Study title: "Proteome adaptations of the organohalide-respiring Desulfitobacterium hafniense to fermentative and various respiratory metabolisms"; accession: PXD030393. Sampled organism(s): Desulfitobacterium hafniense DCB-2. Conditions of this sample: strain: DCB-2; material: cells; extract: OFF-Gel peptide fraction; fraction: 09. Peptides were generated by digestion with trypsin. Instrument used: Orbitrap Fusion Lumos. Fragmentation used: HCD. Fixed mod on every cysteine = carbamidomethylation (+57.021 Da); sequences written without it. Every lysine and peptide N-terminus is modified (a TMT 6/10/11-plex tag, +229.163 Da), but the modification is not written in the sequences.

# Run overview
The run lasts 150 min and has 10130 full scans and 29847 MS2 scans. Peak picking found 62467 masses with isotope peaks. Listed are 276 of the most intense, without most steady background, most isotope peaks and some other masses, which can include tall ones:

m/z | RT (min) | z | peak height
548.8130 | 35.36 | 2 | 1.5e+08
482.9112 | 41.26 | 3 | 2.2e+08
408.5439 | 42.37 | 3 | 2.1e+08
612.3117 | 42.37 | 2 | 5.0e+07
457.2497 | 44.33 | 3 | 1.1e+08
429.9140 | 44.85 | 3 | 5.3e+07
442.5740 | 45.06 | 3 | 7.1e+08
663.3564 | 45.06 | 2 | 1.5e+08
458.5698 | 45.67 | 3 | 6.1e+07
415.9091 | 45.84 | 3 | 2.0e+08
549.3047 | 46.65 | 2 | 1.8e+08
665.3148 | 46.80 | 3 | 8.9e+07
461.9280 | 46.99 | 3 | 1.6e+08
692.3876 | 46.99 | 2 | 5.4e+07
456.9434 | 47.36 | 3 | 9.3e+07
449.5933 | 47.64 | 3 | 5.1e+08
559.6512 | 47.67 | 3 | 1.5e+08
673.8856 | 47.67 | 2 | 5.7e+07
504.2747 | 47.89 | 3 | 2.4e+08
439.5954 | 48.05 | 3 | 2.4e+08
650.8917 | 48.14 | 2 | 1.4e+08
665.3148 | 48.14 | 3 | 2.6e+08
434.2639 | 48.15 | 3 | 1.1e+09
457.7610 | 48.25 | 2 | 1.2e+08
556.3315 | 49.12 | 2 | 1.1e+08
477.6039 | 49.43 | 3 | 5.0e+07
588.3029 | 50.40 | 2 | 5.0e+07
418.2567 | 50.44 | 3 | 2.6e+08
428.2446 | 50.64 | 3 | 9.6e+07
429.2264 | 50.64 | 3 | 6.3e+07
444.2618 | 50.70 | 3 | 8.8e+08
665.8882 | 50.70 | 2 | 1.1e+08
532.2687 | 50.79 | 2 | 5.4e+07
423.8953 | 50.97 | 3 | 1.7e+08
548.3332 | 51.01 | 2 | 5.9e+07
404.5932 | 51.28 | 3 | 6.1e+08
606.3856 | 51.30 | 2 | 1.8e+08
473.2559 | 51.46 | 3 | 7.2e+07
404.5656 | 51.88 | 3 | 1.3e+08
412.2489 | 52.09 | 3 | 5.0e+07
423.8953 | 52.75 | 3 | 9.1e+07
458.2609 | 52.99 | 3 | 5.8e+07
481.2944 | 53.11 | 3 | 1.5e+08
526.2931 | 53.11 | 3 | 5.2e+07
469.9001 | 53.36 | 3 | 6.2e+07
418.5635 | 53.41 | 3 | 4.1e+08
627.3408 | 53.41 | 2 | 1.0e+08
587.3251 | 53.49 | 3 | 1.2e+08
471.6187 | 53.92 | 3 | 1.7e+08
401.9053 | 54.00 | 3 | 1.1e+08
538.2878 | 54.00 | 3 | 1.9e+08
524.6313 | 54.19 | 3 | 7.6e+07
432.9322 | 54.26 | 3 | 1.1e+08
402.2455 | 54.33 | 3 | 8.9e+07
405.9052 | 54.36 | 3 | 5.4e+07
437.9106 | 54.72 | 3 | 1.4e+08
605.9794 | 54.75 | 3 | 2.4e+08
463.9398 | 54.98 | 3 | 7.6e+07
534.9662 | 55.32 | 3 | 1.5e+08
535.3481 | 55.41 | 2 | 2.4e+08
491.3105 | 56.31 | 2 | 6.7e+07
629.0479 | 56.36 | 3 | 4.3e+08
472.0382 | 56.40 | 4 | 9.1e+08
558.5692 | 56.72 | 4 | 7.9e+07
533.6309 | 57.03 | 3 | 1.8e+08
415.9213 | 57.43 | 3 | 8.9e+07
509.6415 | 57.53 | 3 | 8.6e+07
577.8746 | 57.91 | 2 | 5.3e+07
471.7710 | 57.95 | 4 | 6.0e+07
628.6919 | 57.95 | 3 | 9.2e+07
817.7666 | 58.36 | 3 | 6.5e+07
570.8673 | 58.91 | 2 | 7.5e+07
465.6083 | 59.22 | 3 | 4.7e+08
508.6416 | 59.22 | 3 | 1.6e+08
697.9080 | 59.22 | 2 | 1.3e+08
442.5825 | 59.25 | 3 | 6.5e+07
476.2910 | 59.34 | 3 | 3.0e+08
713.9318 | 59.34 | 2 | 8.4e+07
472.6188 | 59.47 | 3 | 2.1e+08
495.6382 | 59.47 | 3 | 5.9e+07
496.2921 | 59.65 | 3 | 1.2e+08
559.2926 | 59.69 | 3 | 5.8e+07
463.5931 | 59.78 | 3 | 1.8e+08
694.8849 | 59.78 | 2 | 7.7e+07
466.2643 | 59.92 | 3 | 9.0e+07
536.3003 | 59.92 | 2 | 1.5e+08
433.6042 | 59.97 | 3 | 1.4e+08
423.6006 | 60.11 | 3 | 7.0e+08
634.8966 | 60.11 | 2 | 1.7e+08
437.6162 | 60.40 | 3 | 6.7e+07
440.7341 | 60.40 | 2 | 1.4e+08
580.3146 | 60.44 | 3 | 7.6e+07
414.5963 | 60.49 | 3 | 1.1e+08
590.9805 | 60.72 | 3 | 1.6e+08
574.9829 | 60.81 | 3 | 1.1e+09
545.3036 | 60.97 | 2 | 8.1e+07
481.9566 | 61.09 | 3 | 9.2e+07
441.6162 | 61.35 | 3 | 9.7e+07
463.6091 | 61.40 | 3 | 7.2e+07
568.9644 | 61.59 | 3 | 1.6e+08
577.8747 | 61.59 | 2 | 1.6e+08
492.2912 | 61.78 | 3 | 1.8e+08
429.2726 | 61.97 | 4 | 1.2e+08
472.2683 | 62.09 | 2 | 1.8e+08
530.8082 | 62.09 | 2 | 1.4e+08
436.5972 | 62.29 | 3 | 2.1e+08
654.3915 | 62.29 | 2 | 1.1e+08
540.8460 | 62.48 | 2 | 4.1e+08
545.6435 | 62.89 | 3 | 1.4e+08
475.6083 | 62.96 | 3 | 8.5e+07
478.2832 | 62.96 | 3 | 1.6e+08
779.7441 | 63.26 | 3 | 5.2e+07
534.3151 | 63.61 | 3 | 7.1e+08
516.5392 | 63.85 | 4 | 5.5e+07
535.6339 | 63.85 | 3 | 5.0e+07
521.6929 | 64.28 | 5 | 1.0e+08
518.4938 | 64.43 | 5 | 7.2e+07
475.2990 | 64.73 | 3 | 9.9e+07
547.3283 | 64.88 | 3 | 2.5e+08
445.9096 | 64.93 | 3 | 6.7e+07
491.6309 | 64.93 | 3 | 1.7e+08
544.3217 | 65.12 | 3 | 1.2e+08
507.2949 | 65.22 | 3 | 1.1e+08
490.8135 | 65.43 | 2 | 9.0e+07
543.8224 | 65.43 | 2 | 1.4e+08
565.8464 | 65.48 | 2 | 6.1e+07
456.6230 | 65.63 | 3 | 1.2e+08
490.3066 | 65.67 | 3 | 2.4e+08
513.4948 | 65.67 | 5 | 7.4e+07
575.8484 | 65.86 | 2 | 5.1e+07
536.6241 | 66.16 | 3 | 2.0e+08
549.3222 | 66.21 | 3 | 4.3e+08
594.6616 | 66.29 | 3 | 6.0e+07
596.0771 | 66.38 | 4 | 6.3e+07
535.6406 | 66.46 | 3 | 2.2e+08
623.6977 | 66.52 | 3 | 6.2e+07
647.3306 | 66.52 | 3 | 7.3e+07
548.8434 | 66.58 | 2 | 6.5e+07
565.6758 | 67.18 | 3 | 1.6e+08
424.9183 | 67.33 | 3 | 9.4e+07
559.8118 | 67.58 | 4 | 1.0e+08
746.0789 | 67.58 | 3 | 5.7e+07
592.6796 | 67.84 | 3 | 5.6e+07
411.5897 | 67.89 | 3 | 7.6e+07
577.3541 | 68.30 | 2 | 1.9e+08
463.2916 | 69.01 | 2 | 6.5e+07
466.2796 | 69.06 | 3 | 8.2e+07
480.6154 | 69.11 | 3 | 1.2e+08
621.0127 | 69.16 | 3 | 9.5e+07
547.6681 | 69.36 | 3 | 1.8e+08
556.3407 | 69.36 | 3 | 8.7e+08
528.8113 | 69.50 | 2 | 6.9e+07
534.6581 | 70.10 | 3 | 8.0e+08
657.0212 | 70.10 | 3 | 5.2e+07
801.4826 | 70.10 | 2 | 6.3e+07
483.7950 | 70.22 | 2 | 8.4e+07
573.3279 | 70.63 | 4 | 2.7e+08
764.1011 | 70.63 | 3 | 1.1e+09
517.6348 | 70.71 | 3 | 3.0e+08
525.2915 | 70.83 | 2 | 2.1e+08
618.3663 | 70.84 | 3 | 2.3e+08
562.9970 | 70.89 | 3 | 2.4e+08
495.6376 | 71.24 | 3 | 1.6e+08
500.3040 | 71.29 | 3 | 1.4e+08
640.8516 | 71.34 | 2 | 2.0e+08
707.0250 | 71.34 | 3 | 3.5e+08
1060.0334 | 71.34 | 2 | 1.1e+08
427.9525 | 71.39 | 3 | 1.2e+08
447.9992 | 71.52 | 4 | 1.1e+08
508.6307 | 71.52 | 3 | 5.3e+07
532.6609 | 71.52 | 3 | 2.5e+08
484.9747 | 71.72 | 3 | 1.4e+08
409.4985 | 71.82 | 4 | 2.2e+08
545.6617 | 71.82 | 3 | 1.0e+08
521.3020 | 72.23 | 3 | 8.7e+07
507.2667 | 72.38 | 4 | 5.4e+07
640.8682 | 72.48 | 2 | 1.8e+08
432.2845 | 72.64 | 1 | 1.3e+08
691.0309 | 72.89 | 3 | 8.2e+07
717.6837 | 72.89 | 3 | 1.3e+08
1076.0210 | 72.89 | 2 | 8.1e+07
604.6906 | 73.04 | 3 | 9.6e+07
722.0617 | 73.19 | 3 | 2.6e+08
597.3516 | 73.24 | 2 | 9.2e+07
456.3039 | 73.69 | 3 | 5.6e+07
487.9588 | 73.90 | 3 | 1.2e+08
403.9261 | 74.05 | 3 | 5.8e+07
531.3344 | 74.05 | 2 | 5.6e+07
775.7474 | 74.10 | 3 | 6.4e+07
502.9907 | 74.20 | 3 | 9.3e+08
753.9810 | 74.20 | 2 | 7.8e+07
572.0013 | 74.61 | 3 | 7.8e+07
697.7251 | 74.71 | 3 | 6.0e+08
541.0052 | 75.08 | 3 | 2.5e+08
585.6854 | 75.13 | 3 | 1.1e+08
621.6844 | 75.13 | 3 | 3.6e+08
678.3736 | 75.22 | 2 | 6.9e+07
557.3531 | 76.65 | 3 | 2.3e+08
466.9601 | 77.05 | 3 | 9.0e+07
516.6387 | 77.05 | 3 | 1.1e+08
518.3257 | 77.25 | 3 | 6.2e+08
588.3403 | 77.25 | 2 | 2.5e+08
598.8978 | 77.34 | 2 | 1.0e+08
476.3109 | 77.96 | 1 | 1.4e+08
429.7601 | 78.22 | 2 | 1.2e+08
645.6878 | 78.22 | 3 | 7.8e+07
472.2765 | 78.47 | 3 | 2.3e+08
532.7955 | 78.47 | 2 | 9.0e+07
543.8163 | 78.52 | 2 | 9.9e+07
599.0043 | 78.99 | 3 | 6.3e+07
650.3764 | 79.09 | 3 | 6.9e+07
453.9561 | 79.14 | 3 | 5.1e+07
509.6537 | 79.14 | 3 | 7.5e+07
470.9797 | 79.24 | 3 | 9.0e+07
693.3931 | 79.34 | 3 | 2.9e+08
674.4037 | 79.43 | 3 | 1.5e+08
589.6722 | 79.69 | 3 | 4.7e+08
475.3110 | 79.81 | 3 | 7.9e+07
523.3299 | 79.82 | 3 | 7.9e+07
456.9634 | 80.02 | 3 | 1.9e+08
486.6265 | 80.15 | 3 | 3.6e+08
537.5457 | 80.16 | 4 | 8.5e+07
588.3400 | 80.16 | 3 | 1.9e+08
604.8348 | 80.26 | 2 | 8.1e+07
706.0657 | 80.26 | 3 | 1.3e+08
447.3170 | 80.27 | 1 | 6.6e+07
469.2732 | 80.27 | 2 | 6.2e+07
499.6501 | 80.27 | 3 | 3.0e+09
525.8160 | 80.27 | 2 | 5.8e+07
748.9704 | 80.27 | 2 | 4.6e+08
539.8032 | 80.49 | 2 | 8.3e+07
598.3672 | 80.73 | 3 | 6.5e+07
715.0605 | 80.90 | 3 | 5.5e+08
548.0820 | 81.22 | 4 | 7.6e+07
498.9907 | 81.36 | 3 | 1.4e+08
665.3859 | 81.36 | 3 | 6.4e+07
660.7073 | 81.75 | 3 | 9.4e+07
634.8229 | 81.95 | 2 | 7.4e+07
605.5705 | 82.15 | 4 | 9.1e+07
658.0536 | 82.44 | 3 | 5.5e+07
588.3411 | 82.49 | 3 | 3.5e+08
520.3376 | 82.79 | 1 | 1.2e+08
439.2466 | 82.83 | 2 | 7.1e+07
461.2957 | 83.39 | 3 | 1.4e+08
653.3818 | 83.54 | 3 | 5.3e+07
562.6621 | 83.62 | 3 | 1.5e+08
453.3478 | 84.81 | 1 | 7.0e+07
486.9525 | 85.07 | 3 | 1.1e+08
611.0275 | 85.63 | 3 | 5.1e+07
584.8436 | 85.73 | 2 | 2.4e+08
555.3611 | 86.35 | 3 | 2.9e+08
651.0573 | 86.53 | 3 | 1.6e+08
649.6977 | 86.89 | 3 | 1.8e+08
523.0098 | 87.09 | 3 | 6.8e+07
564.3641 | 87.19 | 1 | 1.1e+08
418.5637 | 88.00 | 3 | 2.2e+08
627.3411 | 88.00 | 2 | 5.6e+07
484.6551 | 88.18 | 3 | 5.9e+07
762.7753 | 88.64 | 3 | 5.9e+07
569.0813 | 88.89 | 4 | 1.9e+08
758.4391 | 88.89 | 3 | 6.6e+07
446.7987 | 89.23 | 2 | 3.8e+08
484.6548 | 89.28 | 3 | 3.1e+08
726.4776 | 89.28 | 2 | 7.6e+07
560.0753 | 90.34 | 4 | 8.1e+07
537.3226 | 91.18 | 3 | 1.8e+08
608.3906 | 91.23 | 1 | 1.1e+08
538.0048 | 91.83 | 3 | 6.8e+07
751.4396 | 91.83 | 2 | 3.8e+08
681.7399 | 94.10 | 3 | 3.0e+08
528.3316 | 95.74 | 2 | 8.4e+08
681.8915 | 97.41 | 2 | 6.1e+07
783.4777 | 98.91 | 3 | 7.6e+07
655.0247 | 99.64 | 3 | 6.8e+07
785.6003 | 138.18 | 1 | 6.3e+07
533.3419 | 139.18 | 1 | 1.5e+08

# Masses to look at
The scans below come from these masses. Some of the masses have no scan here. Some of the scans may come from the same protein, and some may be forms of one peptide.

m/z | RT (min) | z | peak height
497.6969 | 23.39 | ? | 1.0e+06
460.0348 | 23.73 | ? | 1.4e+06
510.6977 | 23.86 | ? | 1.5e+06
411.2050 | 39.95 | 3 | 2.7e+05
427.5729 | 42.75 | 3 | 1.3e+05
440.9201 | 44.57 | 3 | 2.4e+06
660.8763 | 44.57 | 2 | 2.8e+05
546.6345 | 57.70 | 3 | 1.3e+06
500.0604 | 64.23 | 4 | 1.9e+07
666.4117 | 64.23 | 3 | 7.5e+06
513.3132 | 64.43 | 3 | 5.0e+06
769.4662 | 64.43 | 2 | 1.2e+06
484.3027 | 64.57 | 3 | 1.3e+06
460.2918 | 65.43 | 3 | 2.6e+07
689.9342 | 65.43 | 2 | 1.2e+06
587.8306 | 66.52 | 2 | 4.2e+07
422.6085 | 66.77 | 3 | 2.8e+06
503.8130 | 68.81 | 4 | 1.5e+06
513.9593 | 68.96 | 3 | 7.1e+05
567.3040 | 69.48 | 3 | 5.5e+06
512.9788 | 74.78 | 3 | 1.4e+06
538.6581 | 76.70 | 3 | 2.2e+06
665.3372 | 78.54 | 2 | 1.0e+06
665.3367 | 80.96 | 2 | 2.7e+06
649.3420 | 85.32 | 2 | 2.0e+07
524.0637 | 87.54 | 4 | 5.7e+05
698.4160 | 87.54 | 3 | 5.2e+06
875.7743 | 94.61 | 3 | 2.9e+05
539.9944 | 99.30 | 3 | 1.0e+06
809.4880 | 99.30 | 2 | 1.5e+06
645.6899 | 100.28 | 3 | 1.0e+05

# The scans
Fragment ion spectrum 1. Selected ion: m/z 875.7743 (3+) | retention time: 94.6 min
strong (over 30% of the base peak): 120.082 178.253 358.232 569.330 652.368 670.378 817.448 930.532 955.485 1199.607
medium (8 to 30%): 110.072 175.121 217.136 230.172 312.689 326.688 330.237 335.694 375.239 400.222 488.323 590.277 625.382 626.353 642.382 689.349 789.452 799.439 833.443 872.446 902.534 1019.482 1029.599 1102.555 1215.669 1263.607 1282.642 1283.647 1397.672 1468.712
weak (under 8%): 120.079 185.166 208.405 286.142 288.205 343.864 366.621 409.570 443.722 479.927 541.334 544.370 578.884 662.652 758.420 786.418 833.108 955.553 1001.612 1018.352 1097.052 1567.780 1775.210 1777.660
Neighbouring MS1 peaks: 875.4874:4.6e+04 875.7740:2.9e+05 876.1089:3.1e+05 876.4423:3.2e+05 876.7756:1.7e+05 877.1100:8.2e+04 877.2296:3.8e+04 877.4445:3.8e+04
Best match: GAPNTFIVADM(+15.99)PFM(+15.99)SCHLSIR - 99%
Source protein: 3-methyl-2-oxobutanoate hydroxymethyltransferase (panB, B8G1S3)
Interpreted peaks: 175.121 = y(1), 288.205 = y(2), 375.239 = y(3), 488.323 = y(4), 625.382 = y(5), 872.446 = y(7), 1019.482 = y(8), 1263.607 = y(10), 358.232 = b(2), 569.330 = b(4), 670.378 = b(5), 817.448 = b(6), 930.532 = b(7), 1029.599 = b(8), 1215.669 = b(10), 955.485 = y(8)-CH4SO, 1102.555 = y(9)-CH4SO, 1199.607 = y(10)-CH4SO, 652.368 = b(5)-H2O, 799.439 = b(6)-H2O, 330.237 = a(2), 541.334 = a(4), 642.382 = a(5), 789.452 = a(6), 902.534 = a(7), 1001.612 = a(8), 286.142 = internal-VAD, 110.072 = immonium H, 120.082 = immonium F, 230.172 = intact tag

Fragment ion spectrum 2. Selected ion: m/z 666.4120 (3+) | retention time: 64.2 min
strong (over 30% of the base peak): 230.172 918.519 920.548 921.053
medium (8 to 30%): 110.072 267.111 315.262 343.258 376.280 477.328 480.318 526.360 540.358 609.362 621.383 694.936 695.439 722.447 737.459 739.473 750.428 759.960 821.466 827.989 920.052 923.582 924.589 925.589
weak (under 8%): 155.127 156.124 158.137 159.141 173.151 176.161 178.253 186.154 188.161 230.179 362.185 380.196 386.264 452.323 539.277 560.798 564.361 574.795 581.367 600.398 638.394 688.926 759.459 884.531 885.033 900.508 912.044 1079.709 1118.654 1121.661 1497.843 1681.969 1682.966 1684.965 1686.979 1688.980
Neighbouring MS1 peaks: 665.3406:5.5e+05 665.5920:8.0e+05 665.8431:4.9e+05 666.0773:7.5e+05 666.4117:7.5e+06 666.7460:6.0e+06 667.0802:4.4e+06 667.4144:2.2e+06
Best match: LHELKPAQ(+0.98)GSTK - 99%
Source protein: Large ribosomal subunit protein uL15 (rplO, B8G1Y5)
Interpreted peaks: 376.280 = y(1), 477.328 = y(2), 564.361 = y(3), 621.383 = y(4), 750.428 = y(5), 821.466 = y(6), 918.519 = y(7), 638.394 = y(8) 2+, 694.936 = y(9) 2+, 759.459 = y(10) 2+, 827.989 = y(11) 2+, 343.258 = b(1), 480.318 = b(2), 609.362 = b(3), 722.447 = b(4), 1079.709 = b(5), 540.358 = b(5) 2+, 688.926 = b(8) 2+, 900.508 = y(7)-H2O, 315.262 = a(1), 452.323 = a(2), 581.367 = a(3), 267.111 = internal-HE, 362.185 = internal-HEL-H2O, 380.196 = internal-HEL, 526.360 = internal-KPA, 600.398 = internal-ELK, 737.459 = internal-HELK, 110.072 = immonium H, 230.172 = intact tag, 695.439 = y(9) 2+ 13C, 759.960 = y(10) 2+ 13C

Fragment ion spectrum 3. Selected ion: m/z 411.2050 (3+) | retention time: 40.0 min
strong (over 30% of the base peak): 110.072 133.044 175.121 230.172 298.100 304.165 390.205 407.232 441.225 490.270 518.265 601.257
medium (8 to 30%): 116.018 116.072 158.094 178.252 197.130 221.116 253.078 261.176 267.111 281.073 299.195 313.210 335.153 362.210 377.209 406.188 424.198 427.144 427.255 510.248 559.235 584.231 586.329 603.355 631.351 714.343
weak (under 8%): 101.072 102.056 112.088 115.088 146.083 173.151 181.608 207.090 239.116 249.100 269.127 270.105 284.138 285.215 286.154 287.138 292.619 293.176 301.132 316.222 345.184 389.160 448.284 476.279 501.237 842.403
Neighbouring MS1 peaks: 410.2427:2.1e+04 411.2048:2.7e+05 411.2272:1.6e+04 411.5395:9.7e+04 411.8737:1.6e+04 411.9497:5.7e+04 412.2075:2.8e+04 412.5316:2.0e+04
Best match: CQLCHER - 99%
Source protein: 4Fe-4S ferredoxin iron-sulfur binding domain protein (Dhaf_0551, B8FUX2)
Interpreted peaks: 175.121 = y(1), 304.165 = y(2), 441.225 = y(3), 221.116 = y(3) 2+, 601.257 = y(4), 301.132 = y(4) 2+, 714.343 = y(5), 842.403 = y(6), 390.205 = b(1), 518.265 = b(2), 631.351 = b(3), 158.094 = y(1)-NH3, 286.154 = y(2)-H2O, 287.138 = y(2)-NH3, 424.198 = y(3)-NH3, 584.231 = y(4)-NH3, 292.619 = y(4)-NH3 2+, 501.237 = b(2)-NH3, 362.210 = a(1), 490.270 = a(2), 603.355 = a(3), 239.116 = internal-HE-CO, 249.100 = internal-HE-H2O, 267.111 = internal-HE, 270.105 = internal-CH-CO, 298.100 = internal-CH, 427.144 = internal-CHE, 101.072 = immonium Q, 102.056 = immonium E, 110.072 = immonium H, 112.088 = immonium R-NH3, 133.044 = immonium C(cam), 230.172 = intact tag

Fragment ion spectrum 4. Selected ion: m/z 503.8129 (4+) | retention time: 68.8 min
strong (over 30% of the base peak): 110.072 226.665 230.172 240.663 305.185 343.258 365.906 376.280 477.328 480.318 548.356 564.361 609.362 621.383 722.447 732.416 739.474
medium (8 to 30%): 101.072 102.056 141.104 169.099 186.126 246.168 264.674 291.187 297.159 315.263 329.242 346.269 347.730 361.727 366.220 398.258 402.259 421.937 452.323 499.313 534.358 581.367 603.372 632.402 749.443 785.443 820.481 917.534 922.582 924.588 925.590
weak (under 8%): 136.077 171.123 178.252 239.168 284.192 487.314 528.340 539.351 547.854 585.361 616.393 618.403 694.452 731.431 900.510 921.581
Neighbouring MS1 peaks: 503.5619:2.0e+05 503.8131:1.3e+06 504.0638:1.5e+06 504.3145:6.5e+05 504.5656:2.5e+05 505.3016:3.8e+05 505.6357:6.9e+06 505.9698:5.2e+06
Compared with scan 2, the neutral mass is about 15.01 Da heavier. The peaks in common include that scan's b(1), b(2), b(3), b(4), y(1), y(2), y(3) and y(4).
Best match: LHELKP(+15.99)AQGSTK - 55%
Source protein: Large ribosomal subunit protein uL15 (rplO, B8G1Y5), if the peptide is right
Interpreted peaks: 376.280 = y(1), 477.328 = y(2), 239.168 = y(2) 2+, 564.361 = y(3), 621.383 = y(4), 749.443 = y(5), 820.481 = y(6), 343.258 = b(1), 480.318 = b(2), 240.663 = b(2) 2+, 609.362 = b(3), 305.185 = b(3) 2+, 722.447 = b(4), 361.727 = b(4) 2+, 398.258 = b(6) 3+, 632.402 = b(7) 2+, 421.937 = b(7) 3+, 603.372 = y(4)-H2O, 731.431 = y(5)-H2O, 732.416 = y(5)-NH3, 366.220 = y(5)-H2O 2+, 315.263 = a(1), 452.323 = a(2), 581.367 = a(3), 694.452 = a(4), 499.313 = prec-H2O 4+, 101.072 = immonium Q, 102.056 = immonium E, 110.072 = immonium H, 230.172 = intact tag

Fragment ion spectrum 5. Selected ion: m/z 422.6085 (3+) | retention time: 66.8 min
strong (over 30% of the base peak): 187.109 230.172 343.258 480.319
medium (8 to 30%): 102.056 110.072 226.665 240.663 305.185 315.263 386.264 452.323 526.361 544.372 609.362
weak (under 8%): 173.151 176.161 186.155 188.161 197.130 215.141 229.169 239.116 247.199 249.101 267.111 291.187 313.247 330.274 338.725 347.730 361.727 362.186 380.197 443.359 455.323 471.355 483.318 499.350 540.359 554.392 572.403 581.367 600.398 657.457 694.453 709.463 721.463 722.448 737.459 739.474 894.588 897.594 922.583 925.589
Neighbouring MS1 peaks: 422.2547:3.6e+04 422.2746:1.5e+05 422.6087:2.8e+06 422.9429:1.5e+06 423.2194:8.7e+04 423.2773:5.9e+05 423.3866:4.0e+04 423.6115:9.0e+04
Relative to scan 2, this peptide measures about 731.41 Da lighter. Shared peaks include that scan's b(1), b(2), b(3), b(4) and b(5) 2+. Shifted by that mass: scan 2's y(7) to 187.109 (y(2) here).
Best match: LHELKPA - 90%
Source protein: Large ribosomal subunit protein uL15 (rplO, B8G1Y5)
Interpreted peaks: 187.109 = y(2), 544.372 = y(3), 657.457 = y(4), 343.258 = b(1), 480.319 = b(2), 240.663 = b(2) 2+, 609.362 = b(3), 305.185 = b(3) 2+, 722.448 = b(4), 361.727 = b(4) 2+, 540.359 = b(5) 2+, 526.361 = y(3)-H2O, 315.263 = a(1), 452.323 = a(2), 581.367 = a(3), 694.453 = a(4), 239.116 = internal-HE-CO, 249.101 = internal-HE-H2O, 267.111 = internal-HE, 362.186 = internal-HEL-H2O, 380.197 = internal-HEL, 443.359 = internal-LK-CO, 455.323 = internal-KP, 471.355 = internal-LK, 600.398 = internal-ELK, 737.459 = internal-HELK, 102.056 = immonium E, 110.072 = immonium H, 230.172 = intact tag

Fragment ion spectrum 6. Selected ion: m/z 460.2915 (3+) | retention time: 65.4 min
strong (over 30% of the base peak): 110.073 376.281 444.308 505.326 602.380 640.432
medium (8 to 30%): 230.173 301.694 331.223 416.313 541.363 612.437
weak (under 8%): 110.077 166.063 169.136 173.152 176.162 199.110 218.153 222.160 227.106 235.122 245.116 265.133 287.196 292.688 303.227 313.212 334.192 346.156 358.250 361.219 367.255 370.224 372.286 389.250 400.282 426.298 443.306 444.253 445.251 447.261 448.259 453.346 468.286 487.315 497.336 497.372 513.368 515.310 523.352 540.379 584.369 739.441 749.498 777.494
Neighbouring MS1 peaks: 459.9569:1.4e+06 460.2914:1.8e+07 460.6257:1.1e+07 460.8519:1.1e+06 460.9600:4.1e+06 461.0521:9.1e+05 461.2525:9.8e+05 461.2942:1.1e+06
Best match: TIPVHPEK - 99%
Source protein: Ribose-phosphate pyrophosphokinase (prs, B8FY56)
Interpreted peaks: 376.281 = y(1), 505.326 = y(2), 602.380 = y(3), 301.694 = y(3) 2+, 739.441 = y(4), 370.224 = y(4) 2+, 468.286 = y(6) 2+, 331.223 = b(1), 444.308 = b(2), 541.363 = b(3), 640.432 = b(4), 777.494 = b(5), 389.250 = b(5) 2+, 487.315 = y(2)-H2O, 584.369 = y(3)-H2O, 292.688 = y(3)-H2O 2+, 361.219 = y(4)-H2O 2+, 426.298 = b(2)-H2O, 523.352 = b(3)-H2O, 303.227 = a(1), 416.313 = a(2), 513.368 = a(3), 612.437 = a(4), 749.498 = a(5), 199.110 = internal-PE-CO, 227.106 = internal-PE, 235.122 = internal-HP, 334.192 = internal-PVH, 110.073 = immonium H, 230.173 = intact tag

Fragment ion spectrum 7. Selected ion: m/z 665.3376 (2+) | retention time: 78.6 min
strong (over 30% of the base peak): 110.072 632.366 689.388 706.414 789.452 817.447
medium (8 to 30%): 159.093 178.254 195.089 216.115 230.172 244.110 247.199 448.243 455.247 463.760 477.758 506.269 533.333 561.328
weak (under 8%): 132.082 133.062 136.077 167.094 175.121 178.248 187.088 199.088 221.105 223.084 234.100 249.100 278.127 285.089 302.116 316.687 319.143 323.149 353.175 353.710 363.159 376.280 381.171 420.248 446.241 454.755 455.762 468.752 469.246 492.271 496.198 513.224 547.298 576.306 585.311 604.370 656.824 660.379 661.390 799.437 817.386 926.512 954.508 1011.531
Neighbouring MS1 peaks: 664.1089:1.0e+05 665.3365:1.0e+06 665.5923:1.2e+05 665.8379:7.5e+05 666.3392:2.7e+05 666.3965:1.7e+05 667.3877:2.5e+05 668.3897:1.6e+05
Best match: W(+31.99)LAGQHGWN - 90%
Source protein: Putative formate dehydrogenase formation protein FdhE (Dhaf_4268, B8FUK3)
Interpreted peaks: 133.062 = y(1), 319.143 = y(2), 513.224 = y(4), 448.243 = b(1), 561.328 = b(2), 632.366 = b(3), 689.388 = b(4), 817.447 = b(5), 954.508 = b(6), 477.758 = b(6) 2+, 1011.531 = b(7), 506.269 = b(7) 2+, 302.116 = y(2)-NH3, 496.198 = y(4)-NH3, 799.437 = b(5)-H2O, 468.752 = b(6)-H2O 2+, 469.246 = b(6)-NH3 2+, 420.248 = a(1), 533.333 = a(2), 604.370 = a(3), 661.390 = a(4), 789.452 = a(5), 926.512 = a(6), 656.824 = prec-NH3 2+, 167.094 = internal-HG-CO, 195.089 = internal-HG, 216.115 = internal-GW-CO, 244.110 = internal-GW, 323.149 = internal-GQH, 381.171 = internal-HGW, 110.072 = immonium H, 159.093 = immonium W, 230.172 = intact tag

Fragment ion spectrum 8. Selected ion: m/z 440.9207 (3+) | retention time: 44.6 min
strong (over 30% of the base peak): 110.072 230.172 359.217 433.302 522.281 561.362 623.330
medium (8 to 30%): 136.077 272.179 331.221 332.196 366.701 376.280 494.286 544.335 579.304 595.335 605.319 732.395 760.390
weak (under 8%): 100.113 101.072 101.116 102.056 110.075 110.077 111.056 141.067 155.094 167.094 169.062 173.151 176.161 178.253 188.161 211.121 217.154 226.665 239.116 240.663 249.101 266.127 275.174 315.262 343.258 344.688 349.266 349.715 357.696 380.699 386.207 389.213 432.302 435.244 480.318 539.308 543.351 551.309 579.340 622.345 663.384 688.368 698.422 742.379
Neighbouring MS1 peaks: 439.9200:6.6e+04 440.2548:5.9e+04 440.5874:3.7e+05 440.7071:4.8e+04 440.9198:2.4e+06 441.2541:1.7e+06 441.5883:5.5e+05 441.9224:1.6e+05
Best match: EYTHQGK - 99%
Source protein: Vitamin B12 dependent methionine synthase activation region (Dhaf_3878, B8FSA6)
Interpreted peaks: 376.280 = y(1), 433.302 = y(2), 217.154 = y(2) 2+, 561.362 = y(3), 698.422 = y(4), 349.715 = y(4) 2+, 359.217 = b(1), 522.281 = b(2), 623.330 = b(3), 760.390 = b(4), 380.699 = b(4) 2+, 543.351 = y(3)-H2O, 544.335 = y(3)-NH3, 605.319 = b(3)-H2O, 742.379 = b(4)-H2O, 331.221 = a(1), 494.286 = a(2), 595.335 = a(3), 732.395 = a(4), 435.244 = prec-NH3 3+, 211.121 = internal-TH-CO, 239.116 = internal-TH, 266.127 = internal-HQ, 101.072 = immonium Q, 102.056 = immonium E, 110.072 = immonium H, 136.077 = immonium Y, 230.172 = intact tag

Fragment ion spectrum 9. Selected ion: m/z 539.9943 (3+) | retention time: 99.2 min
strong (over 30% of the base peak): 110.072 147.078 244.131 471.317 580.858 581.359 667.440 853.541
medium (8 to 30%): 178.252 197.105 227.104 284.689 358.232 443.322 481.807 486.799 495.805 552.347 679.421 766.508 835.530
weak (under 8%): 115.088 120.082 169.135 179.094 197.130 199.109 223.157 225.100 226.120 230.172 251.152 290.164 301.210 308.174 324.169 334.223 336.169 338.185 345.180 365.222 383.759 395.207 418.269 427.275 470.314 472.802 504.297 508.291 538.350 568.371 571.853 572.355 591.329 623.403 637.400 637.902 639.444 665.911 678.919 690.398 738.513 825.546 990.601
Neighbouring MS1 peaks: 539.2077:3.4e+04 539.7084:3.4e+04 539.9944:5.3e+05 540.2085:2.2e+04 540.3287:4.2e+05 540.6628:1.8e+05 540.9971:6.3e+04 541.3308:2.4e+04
Best match: AGIPVVSHLGLTPQ - 99%
Source protein: 3-methyl-2-oxobutanoate hydroxymethyltransferase (panB, B8G1S3)
Interpreted peaks: 147.078 = y(1), 244.131 = y(2), 345.180 = y(3), 301.210 = b(1), 358.232 = b(2), 471.317 = b(3), 568.371 = b(4), 667.440 = b(5), 766.508 = b(6), 853.541 = b(7), 990.601 = b(8), 495.805 = b(8) 2+, 552.347 = b(9) 2+, 580.858 = b(10) 2+, 637.400 = b(11) 2+, 226.120 = y(2)-H2O, 227.104 = y(2)-NH3, 835.530 = b(7)-H2O, 486.799 = b(8)-H2O 2+, 571.853 = b(10)-H2O 2+, 678.919 = b(12)-H2O 2+, 443.322 = a(3), 639.444 = a(5), 738.513 = a(6), 825.546 = a(7), 169.135 = internal-PV-CO, 197.105 = internal-SH-CO, 197.130 = internal-PV, 199.109 = internal-TP, 223.157 = internal-HL-CO, 225.100 = internal-SH, 251.152 = internal-HL, 308.174 = internal-HLG, 324.169 = internal-VSH, 338.185 = internal-SHL, 395.207 = internal-SHLG, 110.072 = immonium H, 230.172 = intact tag, 572.355 = b(10)-H2O 2+ 13C, 581.359 = b(10) 2+ 13C, 637.902 = b(11) 2+ 13C

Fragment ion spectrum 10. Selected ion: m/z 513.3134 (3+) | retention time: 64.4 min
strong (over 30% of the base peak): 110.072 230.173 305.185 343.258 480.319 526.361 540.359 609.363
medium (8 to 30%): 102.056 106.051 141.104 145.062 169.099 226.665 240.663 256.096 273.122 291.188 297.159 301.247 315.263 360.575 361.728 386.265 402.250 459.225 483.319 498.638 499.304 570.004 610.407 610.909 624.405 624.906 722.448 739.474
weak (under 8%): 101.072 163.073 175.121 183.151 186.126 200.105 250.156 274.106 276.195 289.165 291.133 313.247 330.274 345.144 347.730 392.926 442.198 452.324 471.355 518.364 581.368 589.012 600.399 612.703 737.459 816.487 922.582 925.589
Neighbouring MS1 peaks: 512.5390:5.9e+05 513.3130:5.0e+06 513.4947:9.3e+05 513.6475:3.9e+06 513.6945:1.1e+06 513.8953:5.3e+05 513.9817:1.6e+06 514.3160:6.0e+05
Against scan 5, this peptide measures about 272.11 Da heavier. Shared peaks include that scan's b(1), b(2), b(2) 2+, b(3), b(3) 2+, b(4), b(4) 2+ and b(5) 2+. Moved by the same mass: scan 5's y(2) to 459.225 (y(5) here), y(3) to 816.487 (y(6) here).
Best match: LHELKPAQGS - 99%
Source protein: Large ribosomal subunit protein uL15 (rplO, B8G1Y5)
Interpreted peaks: 106.051 = y(1), 163.073 = y(2), 291.133 = y(3), 459.225 = y(5), 816.487 = y(6), 343.258 = b(1), 480.319 = b(2), 240.663 = b(2) 2+, 609.363 = b(3), 305.185 = b(3) 2+, 722.448 = b(4), 361.728 = b(4) 2+, 540.359 = b(5) 2+, 624.405 = b(7) 2+, 145.062 = y(2)-H2O, 273.122 = y(3)-H2O, 274.106 = y(3)-NH3, 345.144 = y(4)-NH3, 442.198 = y(5)-NH3, 315.263 = a(1), 452.324 = a(2), 581.368 = a(3), 141.104 = internal-PA-CO, 169.099 = internal-PA, 200.105 = internal-AQ, 297.159 = internal-PAQ, 471.355 = internal-LK, 526.361 = internal-KPA, 600.399 = internal-ELK, 737.459 = internal-HELK, 101.072 = immonium Q, 102.056 = immonium E, 110.072 = immonium H, 230.173 = intact tag, 624.906 = b(7) 2+ 13C

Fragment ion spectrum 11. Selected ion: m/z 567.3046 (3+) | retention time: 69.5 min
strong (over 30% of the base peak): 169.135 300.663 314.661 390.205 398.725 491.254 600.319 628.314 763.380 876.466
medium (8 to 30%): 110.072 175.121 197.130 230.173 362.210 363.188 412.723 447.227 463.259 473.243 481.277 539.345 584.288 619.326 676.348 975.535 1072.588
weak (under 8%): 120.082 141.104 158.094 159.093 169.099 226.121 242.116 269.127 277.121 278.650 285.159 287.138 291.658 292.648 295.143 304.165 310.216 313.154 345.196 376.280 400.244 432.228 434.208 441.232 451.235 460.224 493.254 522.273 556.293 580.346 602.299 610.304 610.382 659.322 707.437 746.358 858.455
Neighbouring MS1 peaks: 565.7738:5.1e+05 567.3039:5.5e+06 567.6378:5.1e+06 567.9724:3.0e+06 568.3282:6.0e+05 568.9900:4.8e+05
Best match: CTHPVLSGPAFER - 99%
Source protein: Ribose-phosphate pyrophosphokinase (prs, B8FY56)
Interpreted peaks: 175.121 = y(1), 304.165 = y(2), 451.235 = y(3), 226.121 = y(3) 2+, 522.273 = y(4), 619.326 = y(5), 676.348 = y(6), 763.380 = y(7), 876.466 = y(8), 975.535 = y(9), 1072.588 = y(10), 390.205 = b(1), 491.254 = b(2), 628.314 = b(3), 314.661 = b(3) 2+, 363.188 = b(4) 2+, 412.723 = b(5) 2+, 158.094 = y(1)-NH3, 287.138 = y(2)-NH3, 434.208 = y(3)-NH3, 602.299 = y(5)-NH3, 659.322 = y(6)-NH3, 746.358 = y(7)-NH3, 858.455 = y(8)-H2O, 473.243 = b(2)-H2O, 610.304 = b(3)-H2O, 362.210 = a(1), 463.259 = a(2), 600.319 = a(3), 141.104 = internal-PA-CO, 169.099 = internal-PA, 169.135 = internal-PV-CO, 197.130 = internal-PV, 242.116 = internal-SGP, 277.121 = internal-FE, 310.216 = internal-PVL, 313.154 = internal-SGPA, 110.072 = immonium H, 120.082 = immonium F, 230.173 = intact tag

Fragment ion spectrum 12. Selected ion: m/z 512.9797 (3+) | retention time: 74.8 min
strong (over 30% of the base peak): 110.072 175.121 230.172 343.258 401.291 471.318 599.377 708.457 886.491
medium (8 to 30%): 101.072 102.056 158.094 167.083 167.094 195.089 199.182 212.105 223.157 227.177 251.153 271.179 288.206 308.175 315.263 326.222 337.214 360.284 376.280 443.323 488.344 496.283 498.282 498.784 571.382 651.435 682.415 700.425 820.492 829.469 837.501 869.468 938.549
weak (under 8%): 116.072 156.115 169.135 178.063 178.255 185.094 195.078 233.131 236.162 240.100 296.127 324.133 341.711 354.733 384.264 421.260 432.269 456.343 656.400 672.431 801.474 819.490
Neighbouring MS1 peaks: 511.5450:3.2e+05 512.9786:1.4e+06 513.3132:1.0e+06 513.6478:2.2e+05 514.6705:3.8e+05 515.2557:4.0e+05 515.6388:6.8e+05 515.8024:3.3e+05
Best match: LQQTEGHLLIR - 99%
Source protein: Cyclic nucleotide-binding protein (Dhaf_3170, B8G1E0)
Interpreted peaks: 175.121 = y(1), 288.206 = y(2), 401.291 = y(3), 651.435 = y(5), 326.222 = y(5) 2+, 708.457 = y(6), 354.733 = y(6) 2+, 837.501 = y(7), 938.549 = y(8), 343.258 = b(1), 471.318 = b(2), 599.377 = b(3), 700.425 = b(4), 829.469 = b(5), 886.491 = b(6), 158.094 = y(1)-NH3, 271.179 = y(2)-NH3, 384.264 = y(3)-NH3, 819.490 = y(7)-H2O, 682.415 = b(4)-H2O, 869.468 = b(6)-NH3, 315.263 = a(1), 443.323 = a(2), 571.382 = a(3), 672.431 = a(4), 801.474 = a(5), 167.094 = internal-GH-CO, 195.089 = internal-GH, 199.182 = internal-LL-CO, 223.157 = internal-HL-CO, 227.177 = internal-LL, 251.153 = internal-HL, 308.175 = internal-GHL, 324.133 = internal-EGH, 421.260 = internal-GHLL, 101.072 = immonium Q, 102.056 = immonium E, 110.072 = immonium H, 230.172 = intact tag

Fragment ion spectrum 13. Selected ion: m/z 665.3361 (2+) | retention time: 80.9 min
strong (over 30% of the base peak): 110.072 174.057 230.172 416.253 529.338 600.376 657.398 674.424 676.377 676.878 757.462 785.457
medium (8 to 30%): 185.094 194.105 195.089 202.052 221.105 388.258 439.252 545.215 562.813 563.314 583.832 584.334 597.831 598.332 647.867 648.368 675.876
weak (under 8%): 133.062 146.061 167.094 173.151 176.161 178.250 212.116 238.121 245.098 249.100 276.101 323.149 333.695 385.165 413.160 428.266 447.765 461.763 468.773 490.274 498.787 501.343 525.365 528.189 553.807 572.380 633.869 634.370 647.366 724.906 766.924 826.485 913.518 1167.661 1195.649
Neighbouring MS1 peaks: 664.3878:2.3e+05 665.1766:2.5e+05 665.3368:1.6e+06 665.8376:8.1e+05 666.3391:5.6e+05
Best match: WLAGQHGW(+31.99)N - 90%
Source protein: Putative formate dehydrogenase formation protein FdhE (Dhaf_4268, B8FUK3)
Interpreted peaks: 133.062 = y(1), 545.215 = y(4), 416.253 = b(1), 529.338 = b(2), 600.376 = b(3), 657.398 = b(4), 785.457 = b(5), 461.763 = b(6) 2+, 490.274 = b(7) 2+, 528.189 = y(4)-NH3, 388.258 = a(1), 501.343 = a(2), 572.380 = a(3), 757.462 = a(5), 167.094 = internal-HG-CO, 195.089 = internal-HG, 276.101 = internal-GW(+31.99), 323.149 = internal-GQH, 413.160 = internal-HGW(+31.99), 110.072 = immonium H, 230.172 = intact tag

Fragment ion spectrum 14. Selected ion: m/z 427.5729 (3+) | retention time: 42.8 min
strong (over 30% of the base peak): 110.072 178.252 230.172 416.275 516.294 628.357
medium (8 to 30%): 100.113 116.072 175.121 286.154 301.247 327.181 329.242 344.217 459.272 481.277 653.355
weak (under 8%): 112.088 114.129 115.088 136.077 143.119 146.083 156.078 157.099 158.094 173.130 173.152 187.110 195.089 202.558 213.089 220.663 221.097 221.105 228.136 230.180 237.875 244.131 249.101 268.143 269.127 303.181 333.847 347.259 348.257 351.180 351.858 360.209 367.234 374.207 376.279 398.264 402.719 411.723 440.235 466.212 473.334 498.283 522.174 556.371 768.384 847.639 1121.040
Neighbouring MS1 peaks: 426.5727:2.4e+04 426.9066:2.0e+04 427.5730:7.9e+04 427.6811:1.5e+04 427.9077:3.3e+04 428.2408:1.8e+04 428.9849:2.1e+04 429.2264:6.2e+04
Best match: VSPDHGGVQR - 99%
Source protein: Ribose-phosphate pyrophosphokinase (prs, B8FY56)
Interpreted peaks: 175.121 = y(1), 303.181 = y(2), 459.272 = y(4), 516.294 = y(5), 653.355 = y(6), 327.181 = y(6) 2+, 768.384 = y(7), 329.242 = b(1), 416.275 = b(2), 628.357 = b(4), 411.723 = b(6) 2+, 440.235 = b(7) 2+, 158.094 = y(1)-NH3, 286.154 = y(2)-NH3, 398.264 = b(2)-H2O, 374.207 = b(5)-H2O 2+, 402.719 = b(6)-H2O 2+, 301.247 = a(1), 157.099 = internal-GV, 195.089 = internal-HG, 213.089 = internal-PD, 228.136 = internal-VQ, 351.180 = internal-HGGV, 110.072 = immonium H, 112.088 = immonium R-NH3, 230.172 = intact tag

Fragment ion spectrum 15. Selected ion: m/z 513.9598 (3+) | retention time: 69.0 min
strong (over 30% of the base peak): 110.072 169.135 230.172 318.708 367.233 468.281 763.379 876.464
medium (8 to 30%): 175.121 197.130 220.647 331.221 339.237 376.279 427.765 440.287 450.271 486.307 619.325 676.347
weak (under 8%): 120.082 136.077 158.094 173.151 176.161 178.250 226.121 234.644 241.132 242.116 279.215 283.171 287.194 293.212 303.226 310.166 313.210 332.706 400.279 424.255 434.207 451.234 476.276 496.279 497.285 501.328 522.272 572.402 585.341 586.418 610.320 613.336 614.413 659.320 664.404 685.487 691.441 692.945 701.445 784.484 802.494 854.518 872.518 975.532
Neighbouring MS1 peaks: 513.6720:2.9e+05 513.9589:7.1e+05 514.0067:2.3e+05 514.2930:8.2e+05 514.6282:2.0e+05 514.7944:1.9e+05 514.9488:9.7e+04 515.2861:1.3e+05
Relative to scan 11, the neutral mass is about 160.03 Da lighter. The peaks in common include scan 11's y(3), y(3) 2+, y(4), y(5), y(6), y(7), y(8) and y(9). Moved by the same mass, divided by the ion's charge: that scan's b(2) to 331.221 (b(1) here), b(3) to 468.281 (b(2) here), b(3) 2+ to 234.644 (b(2) 2+ here), b(4) 2+ to 283.171 (b(3) 2+ here), b(5) 2+ to 332.706 (b(4) 2+ here).
Best match: THPVLSGPAFER - 99%
Source protein: Ribose-phosphate pyrophosphokinase (prs, B8FY56)
Interpreted peaks: 175.121 = y(1), 451.234 = y(3), 226.121 = y(3) 2+, 522.272 = y(4), 619.325 = y(5), 310.166 = y(5) 2+, 676.347 = y(6), 763.379 = y(7), 876.464 = y(8), 975.532 = y(9), 331.221 = b(1), 468.281 = b(2), 234.644 = b(2) 2+, 283.171 = b(3) 2+, 664.404 = b(4), 332.706 = b(4) 2+, 158.094 = y(1)-NH3, 434.207 = y(3)-NH3, 659.320 = y(6)-NH3, 450.271 = b(2)-H2O, 303.226 = a(1), 440.287 = a(2), 169.135 = internal-PV-CO, 197.130 = internal-PV, 242.116 = internal-SGP, 110.072 = immonium H, 120.082 = immonium F, 230.172 = intact tag

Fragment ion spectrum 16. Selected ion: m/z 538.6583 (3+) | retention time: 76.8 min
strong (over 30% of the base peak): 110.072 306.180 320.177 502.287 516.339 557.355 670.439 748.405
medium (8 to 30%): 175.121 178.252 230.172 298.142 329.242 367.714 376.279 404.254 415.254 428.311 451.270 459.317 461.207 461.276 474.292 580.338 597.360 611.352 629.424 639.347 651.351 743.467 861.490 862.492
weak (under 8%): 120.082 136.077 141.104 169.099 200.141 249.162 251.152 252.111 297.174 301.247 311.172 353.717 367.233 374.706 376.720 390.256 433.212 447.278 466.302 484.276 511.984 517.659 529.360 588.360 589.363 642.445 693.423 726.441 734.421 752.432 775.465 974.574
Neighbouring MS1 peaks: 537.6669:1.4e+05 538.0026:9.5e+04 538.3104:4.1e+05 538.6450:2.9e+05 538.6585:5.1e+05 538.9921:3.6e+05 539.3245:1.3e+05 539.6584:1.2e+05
Best match: VVELHNLGM(+15.99)K - 99%
Source protein: ABC transporter related (Dhaf_4557, B8FWR0)
Interpreted peaks: 376.279 = y(1), 580.338 = y(3), 693.423 = y(4), 329.242 = b(1), 428.311 = b(2), 557.355 = b(3), 670.439 = b(4), 404.254 = b(5) 2+, 461.276 = b(6) 2+, 459.317 = y(2)-CH4SO, 516.339 = y(3)-CH4SO, 629.424 = y(4)-CH4SO, 743.467 = y(5)-CH4SO, 301.247 = a(1), 529.360 = a(3), 642.445 = a(4), 110.072 = immonium H, 230.172 = intact tag

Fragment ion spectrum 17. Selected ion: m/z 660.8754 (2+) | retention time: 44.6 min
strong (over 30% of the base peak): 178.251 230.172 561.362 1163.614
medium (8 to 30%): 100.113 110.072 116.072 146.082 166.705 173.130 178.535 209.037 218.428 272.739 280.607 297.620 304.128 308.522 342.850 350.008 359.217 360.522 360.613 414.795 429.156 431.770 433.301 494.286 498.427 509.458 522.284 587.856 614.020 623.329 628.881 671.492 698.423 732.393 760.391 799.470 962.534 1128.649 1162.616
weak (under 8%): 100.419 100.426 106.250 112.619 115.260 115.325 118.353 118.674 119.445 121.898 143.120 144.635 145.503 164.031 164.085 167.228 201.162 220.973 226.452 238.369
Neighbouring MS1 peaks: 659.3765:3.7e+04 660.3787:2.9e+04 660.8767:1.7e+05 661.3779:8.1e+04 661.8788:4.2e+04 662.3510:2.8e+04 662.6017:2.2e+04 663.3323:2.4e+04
Same neutral mass as scan 8, in a different charge state and at about the same time. The peaks in common include that scan's b(1), b(2), b(3), b(4), y(2), y(3) and y(4).
Best match: EYTHQGK - 98%
Source protein: Vitamin B12 dependent methionine synthase activation region (Dhaf_3878, B8FSA6)
Interpreted peaks: 433.301 = y(2), 561.362 = y(3), 698.423 = y(4), 799.470 = y(5), 962.534 = y(6), 359.217 = b(1), 522.284 = b(2), 623.329 = b(3), 760.391 = b(4), 494.286 = a(2), 732.393 = a(4), 110.072 = immonium H, 230.172 = intact tag

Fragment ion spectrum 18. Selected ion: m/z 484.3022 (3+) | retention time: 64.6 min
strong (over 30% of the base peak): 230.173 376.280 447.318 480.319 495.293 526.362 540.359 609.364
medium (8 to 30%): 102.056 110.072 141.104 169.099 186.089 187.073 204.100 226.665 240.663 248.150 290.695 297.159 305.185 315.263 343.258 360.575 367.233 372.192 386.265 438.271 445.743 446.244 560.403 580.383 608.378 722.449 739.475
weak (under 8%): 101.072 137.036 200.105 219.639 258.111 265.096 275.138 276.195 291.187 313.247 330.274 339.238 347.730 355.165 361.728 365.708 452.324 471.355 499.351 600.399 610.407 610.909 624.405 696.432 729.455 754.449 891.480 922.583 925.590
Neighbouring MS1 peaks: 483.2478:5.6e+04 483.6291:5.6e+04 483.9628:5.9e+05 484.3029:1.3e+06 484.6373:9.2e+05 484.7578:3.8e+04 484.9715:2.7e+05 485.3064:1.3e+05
Relative to scan 10, the neutral mass is about 87.03 Da lighter. Shared peaks include scan 10's b(2), b(2) 2+, b(3), b(3) 2+, b(4), b(4) 2+, b(5) 2+ and b(7) 2+. Shifted by that mass: that scan's y(3) to 204.100 (y(2) here), y(5) to 372.192 (y(4) here), y(6) to 729.455 (y(5) here).
Best match: LHELKPAQG - 99%
Source protein: Large ribosomal subunit protein uL15 (rplO, B8G1Y5)
Interpreted peaks: 204.100 = y(2), 275.138 = y(3), 372.192 = y(4), 729.455 = y(5), 343.258 = b(1), 480.319 = b(2), 240.663 = b(2) 2+, 609.364 = b(3), 305.185 = b(3) 2+, 722.449 = b(4), 361.728 = b(4) 2+, 540.359 = b(5) 2+, 624.405 = b(7) 2+, 186.089 = y(2)-H2O, 187.073 = y(2)-NH3, 258.111 = y(3)-NH3, 355.165 = y(4)-NH3, 315.263 = a(1), 452.324 = a(2), 297.159 = internal-PAQ, 526.362 = internal-KPA, 600.399 = internal-ELK, 101.072 = immonium Q, 102.056 = immonium E, 110.072 = immonium H, 230.173 = intact tag

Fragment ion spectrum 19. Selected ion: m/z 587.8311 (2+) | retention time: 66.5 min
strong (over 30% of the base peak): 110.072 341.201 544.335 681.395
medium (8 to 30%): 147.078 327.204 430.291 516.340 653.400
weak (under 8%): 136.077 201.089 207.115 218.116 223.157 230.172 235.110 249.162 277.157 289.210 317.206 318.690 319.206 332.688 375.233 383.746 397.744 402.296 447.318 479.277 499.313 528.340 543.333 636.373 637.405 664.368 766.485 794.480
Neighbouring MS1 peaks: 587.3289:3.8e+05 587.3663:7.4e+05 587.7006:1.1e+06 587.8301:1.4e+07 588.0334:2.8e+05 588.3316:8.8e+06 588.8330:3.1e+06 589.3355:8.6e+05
Best match: SLNHIYAQ - 99%
Source protein: Large ribosomal subunit protein uL18 (rplR, B8G1Y2)
Interpreted peaks: 147.078 = y(1), 218.116 = y(2), 317.206 = b(1), 430.291 = b(2), 544.335 = b(3), 681.395 = b(4), 341.201 = b(4) 2+, 794.480 = b(5), 397.744 = b(5) 2+, 479.277 = b(6) 2+, 201.089 = y(2)-NH3, 664.368 = b(4)-NH3, 332.688 = b(4)-NH3 2+, 289.210 = a(1), 402.296 = a(2), 516.340 = a(3), 653.400 = a(4), 766.485 = a(5), 207.115 = internal-YA-CO, 235.110 = internal-YA, 249.162 = internal-IY-CO, 277.157 = internal-IY, 110.072 = immonium H, 136.077 = immonium Y, 230.172 = intact tag

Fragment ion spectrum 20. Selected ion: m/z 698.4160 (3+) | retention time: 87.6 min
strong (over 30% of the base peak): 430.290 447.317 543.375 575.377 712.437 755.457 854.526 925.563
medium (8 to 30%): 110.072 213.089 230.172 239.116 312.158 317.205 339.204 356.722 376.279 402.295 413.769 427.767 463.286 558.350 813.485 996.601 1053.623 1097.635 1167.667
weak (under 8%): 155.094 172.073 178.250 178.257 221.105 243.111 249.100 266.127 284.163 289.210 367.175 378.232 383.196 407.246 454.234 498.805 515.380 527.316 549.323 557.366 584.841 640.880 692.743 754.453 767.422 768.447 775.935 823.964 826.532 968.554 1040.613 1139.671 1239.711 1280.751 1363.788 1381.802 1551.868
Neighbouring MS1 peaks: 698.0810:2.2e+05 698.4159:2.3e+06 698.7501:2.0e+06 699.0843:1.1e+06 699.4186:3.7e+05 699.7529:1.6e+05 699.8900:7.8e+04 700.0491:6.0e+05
Best match: SILPDVAAGNLTHQAK - 99%
Source protein: Flagellar hook-length control protein (Dhaf_4126, B8FTP3)
Interpreted peaks: 376.279 = y(1), 447.317 = y(2), 575.377 = y(3), 712.437 = y(4), 356.722 = y(4) 2+, 813.485 = y(5), 407.246 = y(5) 2+, 1040.613 = y(7), 1097.635 = y(8), 549.323 = y(8) 2+, 584.841 = y(9) 2+, 1239.711 = y(10), 775.935 = y(13) 2+, 317.205 = b(1), 430.290 = b(2), 543.375 = b(3), 755.457 = b(5), 854.526 = b(6), 925.563 = b(7), 996.601 = b(8), 1053.623 = b(9), 1167.667 = b(10), 1280.751 = b(11), 1381.802 = b(12), 823.964 = b(14) 2+, 557.366 = y(3)-H2O, 558.350 = y(3)-NH3, 767.422 = y(13)-NH3 2+, 1363.788 = b(12)-H2O, 289.210 = a(1), 402.295 = a(2), 515.380 = a(3), 826.532 = a(6), 1139.671 = a(10), 692.743 = prec-NH3 3+, 172.073 = internal-GN, 213.089 = internal-PD, 221.105 = internal-TH-H2O, 239.116 = internal-TH, 243.111 = internal-AGN, 266.127 = internal-HQ, 312.158 = internal-PDV, 367.175 = internal-THQ, 383.196 = internal-PDVA, 454.234 = internal-PDVAA, 110.072 = immonium H, 230.172 = intact tag

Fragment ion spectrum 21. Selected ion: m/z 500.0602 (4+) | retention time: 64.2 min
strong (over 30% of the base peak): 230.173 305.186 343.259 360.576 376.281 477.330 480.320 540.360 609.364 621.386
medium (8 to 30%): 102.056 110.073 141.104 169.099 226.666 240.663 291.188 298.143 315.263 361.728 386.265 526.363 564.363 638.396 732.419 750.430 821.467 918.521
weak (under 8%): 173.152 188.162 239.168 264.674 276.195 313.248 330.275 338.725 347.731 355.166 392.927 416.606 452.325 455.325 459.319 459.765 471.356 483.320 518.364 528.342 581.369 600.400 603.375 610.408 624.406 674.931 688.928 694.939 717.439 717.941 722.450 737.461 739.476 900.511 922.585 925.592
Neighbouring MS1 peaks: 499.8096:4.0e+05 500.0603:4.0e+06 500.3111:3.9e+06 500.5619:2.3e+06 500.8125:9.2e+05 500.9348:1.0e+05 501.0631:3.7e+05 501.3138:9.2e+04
The same neutral mass as scan 2, at another charge and at about the same time. Shared peaks include scan 2's y(2), y(3), y(4), y(5), y(6), y(7), y(8) 2+ and y(9) 2+.
Best match: LHELKPAQ(+0.98)GSTK - 99%
Source protein: Large ribosomal subunit protein uL15 (rplO, B8G1Y5)
Interpreted peaks: 376.281 = y(1), 477.330 = y(2), 239.168 = y(2) 2+, 564.363 = y(3), 621.386 = y(4), 750.430 = y(5), 821.467 = y(6), 918.521 = y(7), 459.765 = y(7) 2+, 638.396 = y(8) 2+, 694.939 = y(9) 2+, 343.259 = b(1), 480.320 = b(2), 240.663 = b(2) 2+, 609.364 = b(3), 305.186 = b(3) 2+, 722.450 = b(4), 361.728 = b(4) 2+, 540.360 = b(5) 2+, 360.576 = b(5) 3+, 392.927 = b(6) 3+, 624.406 = b(7) 2+, 416.606 = b(7) 3+, 688.928 = b(8) 2+, 717.439 = b(9) 2+, 459.319 = y(2)-H2O, 603.375 = y(4)-H2O, 732.419 = y(5)-H2O, 900.511 = y(7)-H2O, 315.263 = a(1), 452.325 = a(2), 581.369 = a(3), 141.104 = internal-PA-CO, 169.099 = internal-PA, 298.143 = internal-PAQ(+0.98), 355.166 = internal-PAQ(+0.98)G, 455.325 = internal-KP, 471.356 = internal-LK, 526.363 = internal-KPA, 600.400 = internal-ELK, 737.461 = internal-HELK, 102.056 = immonium E, 110.073 = immonium H, 230.173 = intact tag, 717.941 = b(9) 2+ 13C

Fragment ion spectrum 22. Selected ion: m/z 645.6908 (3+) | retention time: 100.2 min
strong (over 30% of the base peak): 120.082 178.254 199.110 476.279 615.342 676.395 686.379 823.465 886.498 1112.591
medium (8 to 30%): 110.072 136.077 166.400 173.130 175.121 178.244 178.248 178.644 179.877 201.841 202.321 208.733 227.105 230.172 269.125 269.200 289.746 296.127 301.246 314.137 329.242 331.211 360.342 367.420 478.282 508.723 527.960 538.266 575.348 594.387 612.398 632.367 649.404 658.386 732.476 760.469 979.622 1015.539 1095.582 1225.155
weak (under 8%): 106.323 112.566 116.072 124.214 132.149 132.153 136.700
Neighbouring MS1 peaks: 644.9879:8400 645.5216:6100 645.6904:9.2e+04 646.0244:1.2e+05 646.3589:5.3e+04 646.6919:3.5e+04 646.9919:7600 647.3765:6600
Best match: VM(+15.99)VTFPESIAHFGVR - 99%
Source protein: UDP-N-acetylglucosamine--N-acetylmuramyl-(pentapeptide) pyrophosphoryl-undecaprenol N-acetylglucosamine transferase (murG, B8FT56)
Interpreted peaks: 175.121 = y(1), 331.211 = y(3), 478.282 = y(4), 615.342 = y(5), 686.379 = y(6), 886.498 = y(8), 1015.539 = y(9), 1112.591 = y(10), 329.242 = b(1), 476.279 = b(2), 575.348 = b(3), 676.395 = b(4), 823.465 = b(5), 612.398 = b(4)-CH4SO, 658.386 = b(4)-H2O, 301.246 = a(1), 199.110 = internal-PE-CO, 227.105 = internal-PE, 296.127 = internal-PES-H2O, 314.137 = internal-PES, 110.072 = immonium H, 120.082 = immonium F, 230.172 = intact tag

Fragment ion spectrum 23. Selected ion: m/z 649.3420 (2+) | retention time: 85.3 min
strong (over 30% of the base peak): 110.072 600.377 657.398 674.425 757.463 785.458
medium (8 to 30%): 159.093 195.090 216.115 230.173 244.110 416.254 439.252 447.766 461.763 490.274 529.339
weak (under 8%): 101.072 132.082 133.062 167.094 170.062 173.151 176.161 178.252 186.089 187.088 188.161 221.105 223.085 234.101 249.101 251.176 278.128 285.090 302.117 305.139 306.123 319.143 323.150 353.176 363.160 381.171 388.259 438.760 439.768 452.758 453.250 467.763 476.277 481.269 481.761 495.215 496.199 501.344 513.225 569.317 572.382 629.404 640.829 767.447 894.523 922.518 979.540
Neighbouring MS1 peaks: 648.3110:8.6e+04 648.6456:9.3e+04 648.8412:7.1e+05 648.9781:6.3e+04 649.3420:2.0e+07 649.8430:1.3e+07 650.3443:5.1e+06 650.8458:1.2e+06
Relative to scan 13, this peptide measures about 31.99 Da lighter. Shared peaks include scan 13's b(1), b(2), b(3), b(4), b(5), b(6) 2+, b(7) 2+ and y(1). Shifted by that mass: that scan's y(4) to 513.225.
Best match: WLAGQHGWN - 99%
Source protein: Putative formate dehydrogenase formation protein FdhE (Dhaf_4268, B8FUK3)
Interpreted peaks: 133.062 = y(1), 319.143 = y(2), 513.225 = y(4), 416.254 = b(1), 529.339 = b(2), 600.377 = b(3), 657.398 = b(4), 785.458 = b(5), 922.518 = b(6), 461.763 = b(6) 2+, 979.540 = b(7), 490.274 = b(7) 2+, 302.117 = y(2)-NH3, 495.215 = y(4)-H2O, 496.199 = y(4)-NH3, 767.447 = b(5)-H2O, 452.758 = b(6)-H2O 2+, 453.250 = b(6)-NH3 2+, 481.269 = b(7)-H2O 2+, 481.761 = b(7)-NH3 2+, 388.259 = a(1), 501.344 = a(2), 572.382 = a(3), 629.404 = a(4), 757.463 = a(5), 894.523 = a(6), 640.829 = prec-NH3 2+, 167.094 = internal-HG-CO, 186.089 = internal-GQ, 195.090 = internal-HG, 216.115 = internal-GW-CO, 244.110 = internal-GW, 323.150 = internal-GQH, 381.171 = internal-HGW, 101.072 = immonium Q, 110.072 = immonium H, 159.093 = immonium W, 230.173 = intact tag

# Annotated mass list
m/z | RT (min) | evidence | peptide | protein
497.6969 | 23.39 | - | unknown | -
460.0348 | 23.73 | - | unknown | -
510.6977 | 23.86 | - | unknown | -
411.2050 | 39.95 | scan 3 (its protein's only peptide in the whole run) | CQLCHER | 4Fe-4S ferredoxin iron-sulfur binding domain protein (B8FUX2) (rests on one peptide)
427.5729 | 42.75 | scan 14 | VSPDHGGVQR | prs
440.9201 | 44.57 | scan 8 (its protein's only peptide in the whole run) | EYTHQGK | Vitamin B12 dependent methionine synthase activation region (B8FSA6) (rests on one peptide)
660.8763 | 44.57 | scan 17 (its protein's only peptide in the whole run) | EYTHQGK | Vitamin B12 dependent methionine synthase activation region (B8FSA6) (rests on one peptide)
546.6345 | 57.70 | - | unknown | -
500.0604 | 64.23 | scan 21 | LHELKPAQ(+0.98)GSTK | rplO
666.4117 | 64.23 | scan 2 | LHELKPAQ(+0.98)GSTK | rplO
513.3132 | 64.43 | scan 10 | LHELKPAQGS | rplO
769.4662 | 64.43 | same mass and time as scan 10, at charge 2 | LHELKPAQGS | rplO
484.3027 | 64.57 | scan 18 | LHELKPAQG | rplO
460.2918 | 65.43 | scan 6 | TIPVHPEK | prs
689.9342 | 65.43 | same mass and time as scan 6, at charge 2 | TIPVHPEK | prs
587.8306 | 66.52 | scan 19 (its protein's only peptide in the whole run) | SLNHIYAQ | rplR (rests on one peptide)
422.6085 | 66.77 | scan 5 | LHELKPA | rplO
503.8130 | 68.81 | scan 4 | LHELKP(+15.99)AQGSTK (uncertain) | rplO, if the peptide is right
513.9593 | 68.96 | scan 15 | THPVLSGPAFER | prs
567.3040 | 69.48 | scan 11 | CTHPVLSGPAFER | prs
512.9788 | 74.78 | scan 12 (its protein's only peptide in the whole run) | LQQTEGHLLIR | Cyclic nucleotide-binding protein (B8G1E0) (rests on one peptide)
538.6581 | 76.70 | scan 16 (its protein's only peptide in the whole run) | VVELHNLGM(+15.99)K | ABC transporter related (B8FWR0) (rests on one peptide)
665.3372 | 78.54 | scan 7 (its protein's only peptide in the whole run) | W(+31.99)LAGQHGWN | Putative formate dehydrogenase formation protein FdhE (B8FUK3) (rests on one peptide)
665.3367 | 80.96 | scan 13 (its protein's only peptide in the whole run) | WLAGQHGW(+31.99)N | Putative formate dehydrogenase formation protein FdhE (B8FUK3) (rests on one peptide)
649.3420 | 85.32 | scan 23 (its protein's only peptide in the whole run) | WLAGQHGWN | Putative formate dehydrogenase formation protein FdhE (B8FUK3) (rests on one peptide)
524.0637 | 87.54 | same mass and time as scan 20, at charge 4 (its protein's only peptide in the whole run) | SILPDVAAGNLTHQAK | Flagellar hook-length control protein (B8FTP3) (rests on one peptide)
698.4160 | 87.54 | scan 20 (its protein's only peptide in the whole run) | SILPDVAAGNLTHQAK | Flagellar hook-length control protein (B8FTP3) (rests on one peptide)
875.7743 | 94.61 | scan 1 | GAPNTFIVADM(+15.99)PFM(+15.99)SCHLSIR | panB
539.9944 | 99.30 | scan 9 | AGIPVVSHLGLTPQ | panB
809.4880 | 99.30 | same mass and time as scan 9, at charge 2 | AGIPVVSHLGLTPQ | panB
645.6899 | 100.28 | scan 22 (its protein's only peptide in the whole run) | VM(+15.99)VTFPESIAHFGVR | murG (rests on one peptide)

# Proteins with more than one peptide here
- Scans 1 and 9: 2 peptides of 3-methyl-2-oxobutanoate hydroxymethyltransferase (panB, B8G1S3). These scans cover residues 73-93 and 129-142 of its 278 residues.
- Scans 2, 5, 10, 18 and 21: 4 peptides of Large ribosomal subunit protein uL15 (rplO, B8G1Y5). These scans cover residues 3-14 of its 147 residues. Scan 4 may belong here too.
- Scans 6, 11, 14 and 15: 4 peptides of Ribose-phosphate pyrophosphokinase (prs, B8FY56). These scans cover residues 168-177, 248-260 and 274-281 of its 313 residues.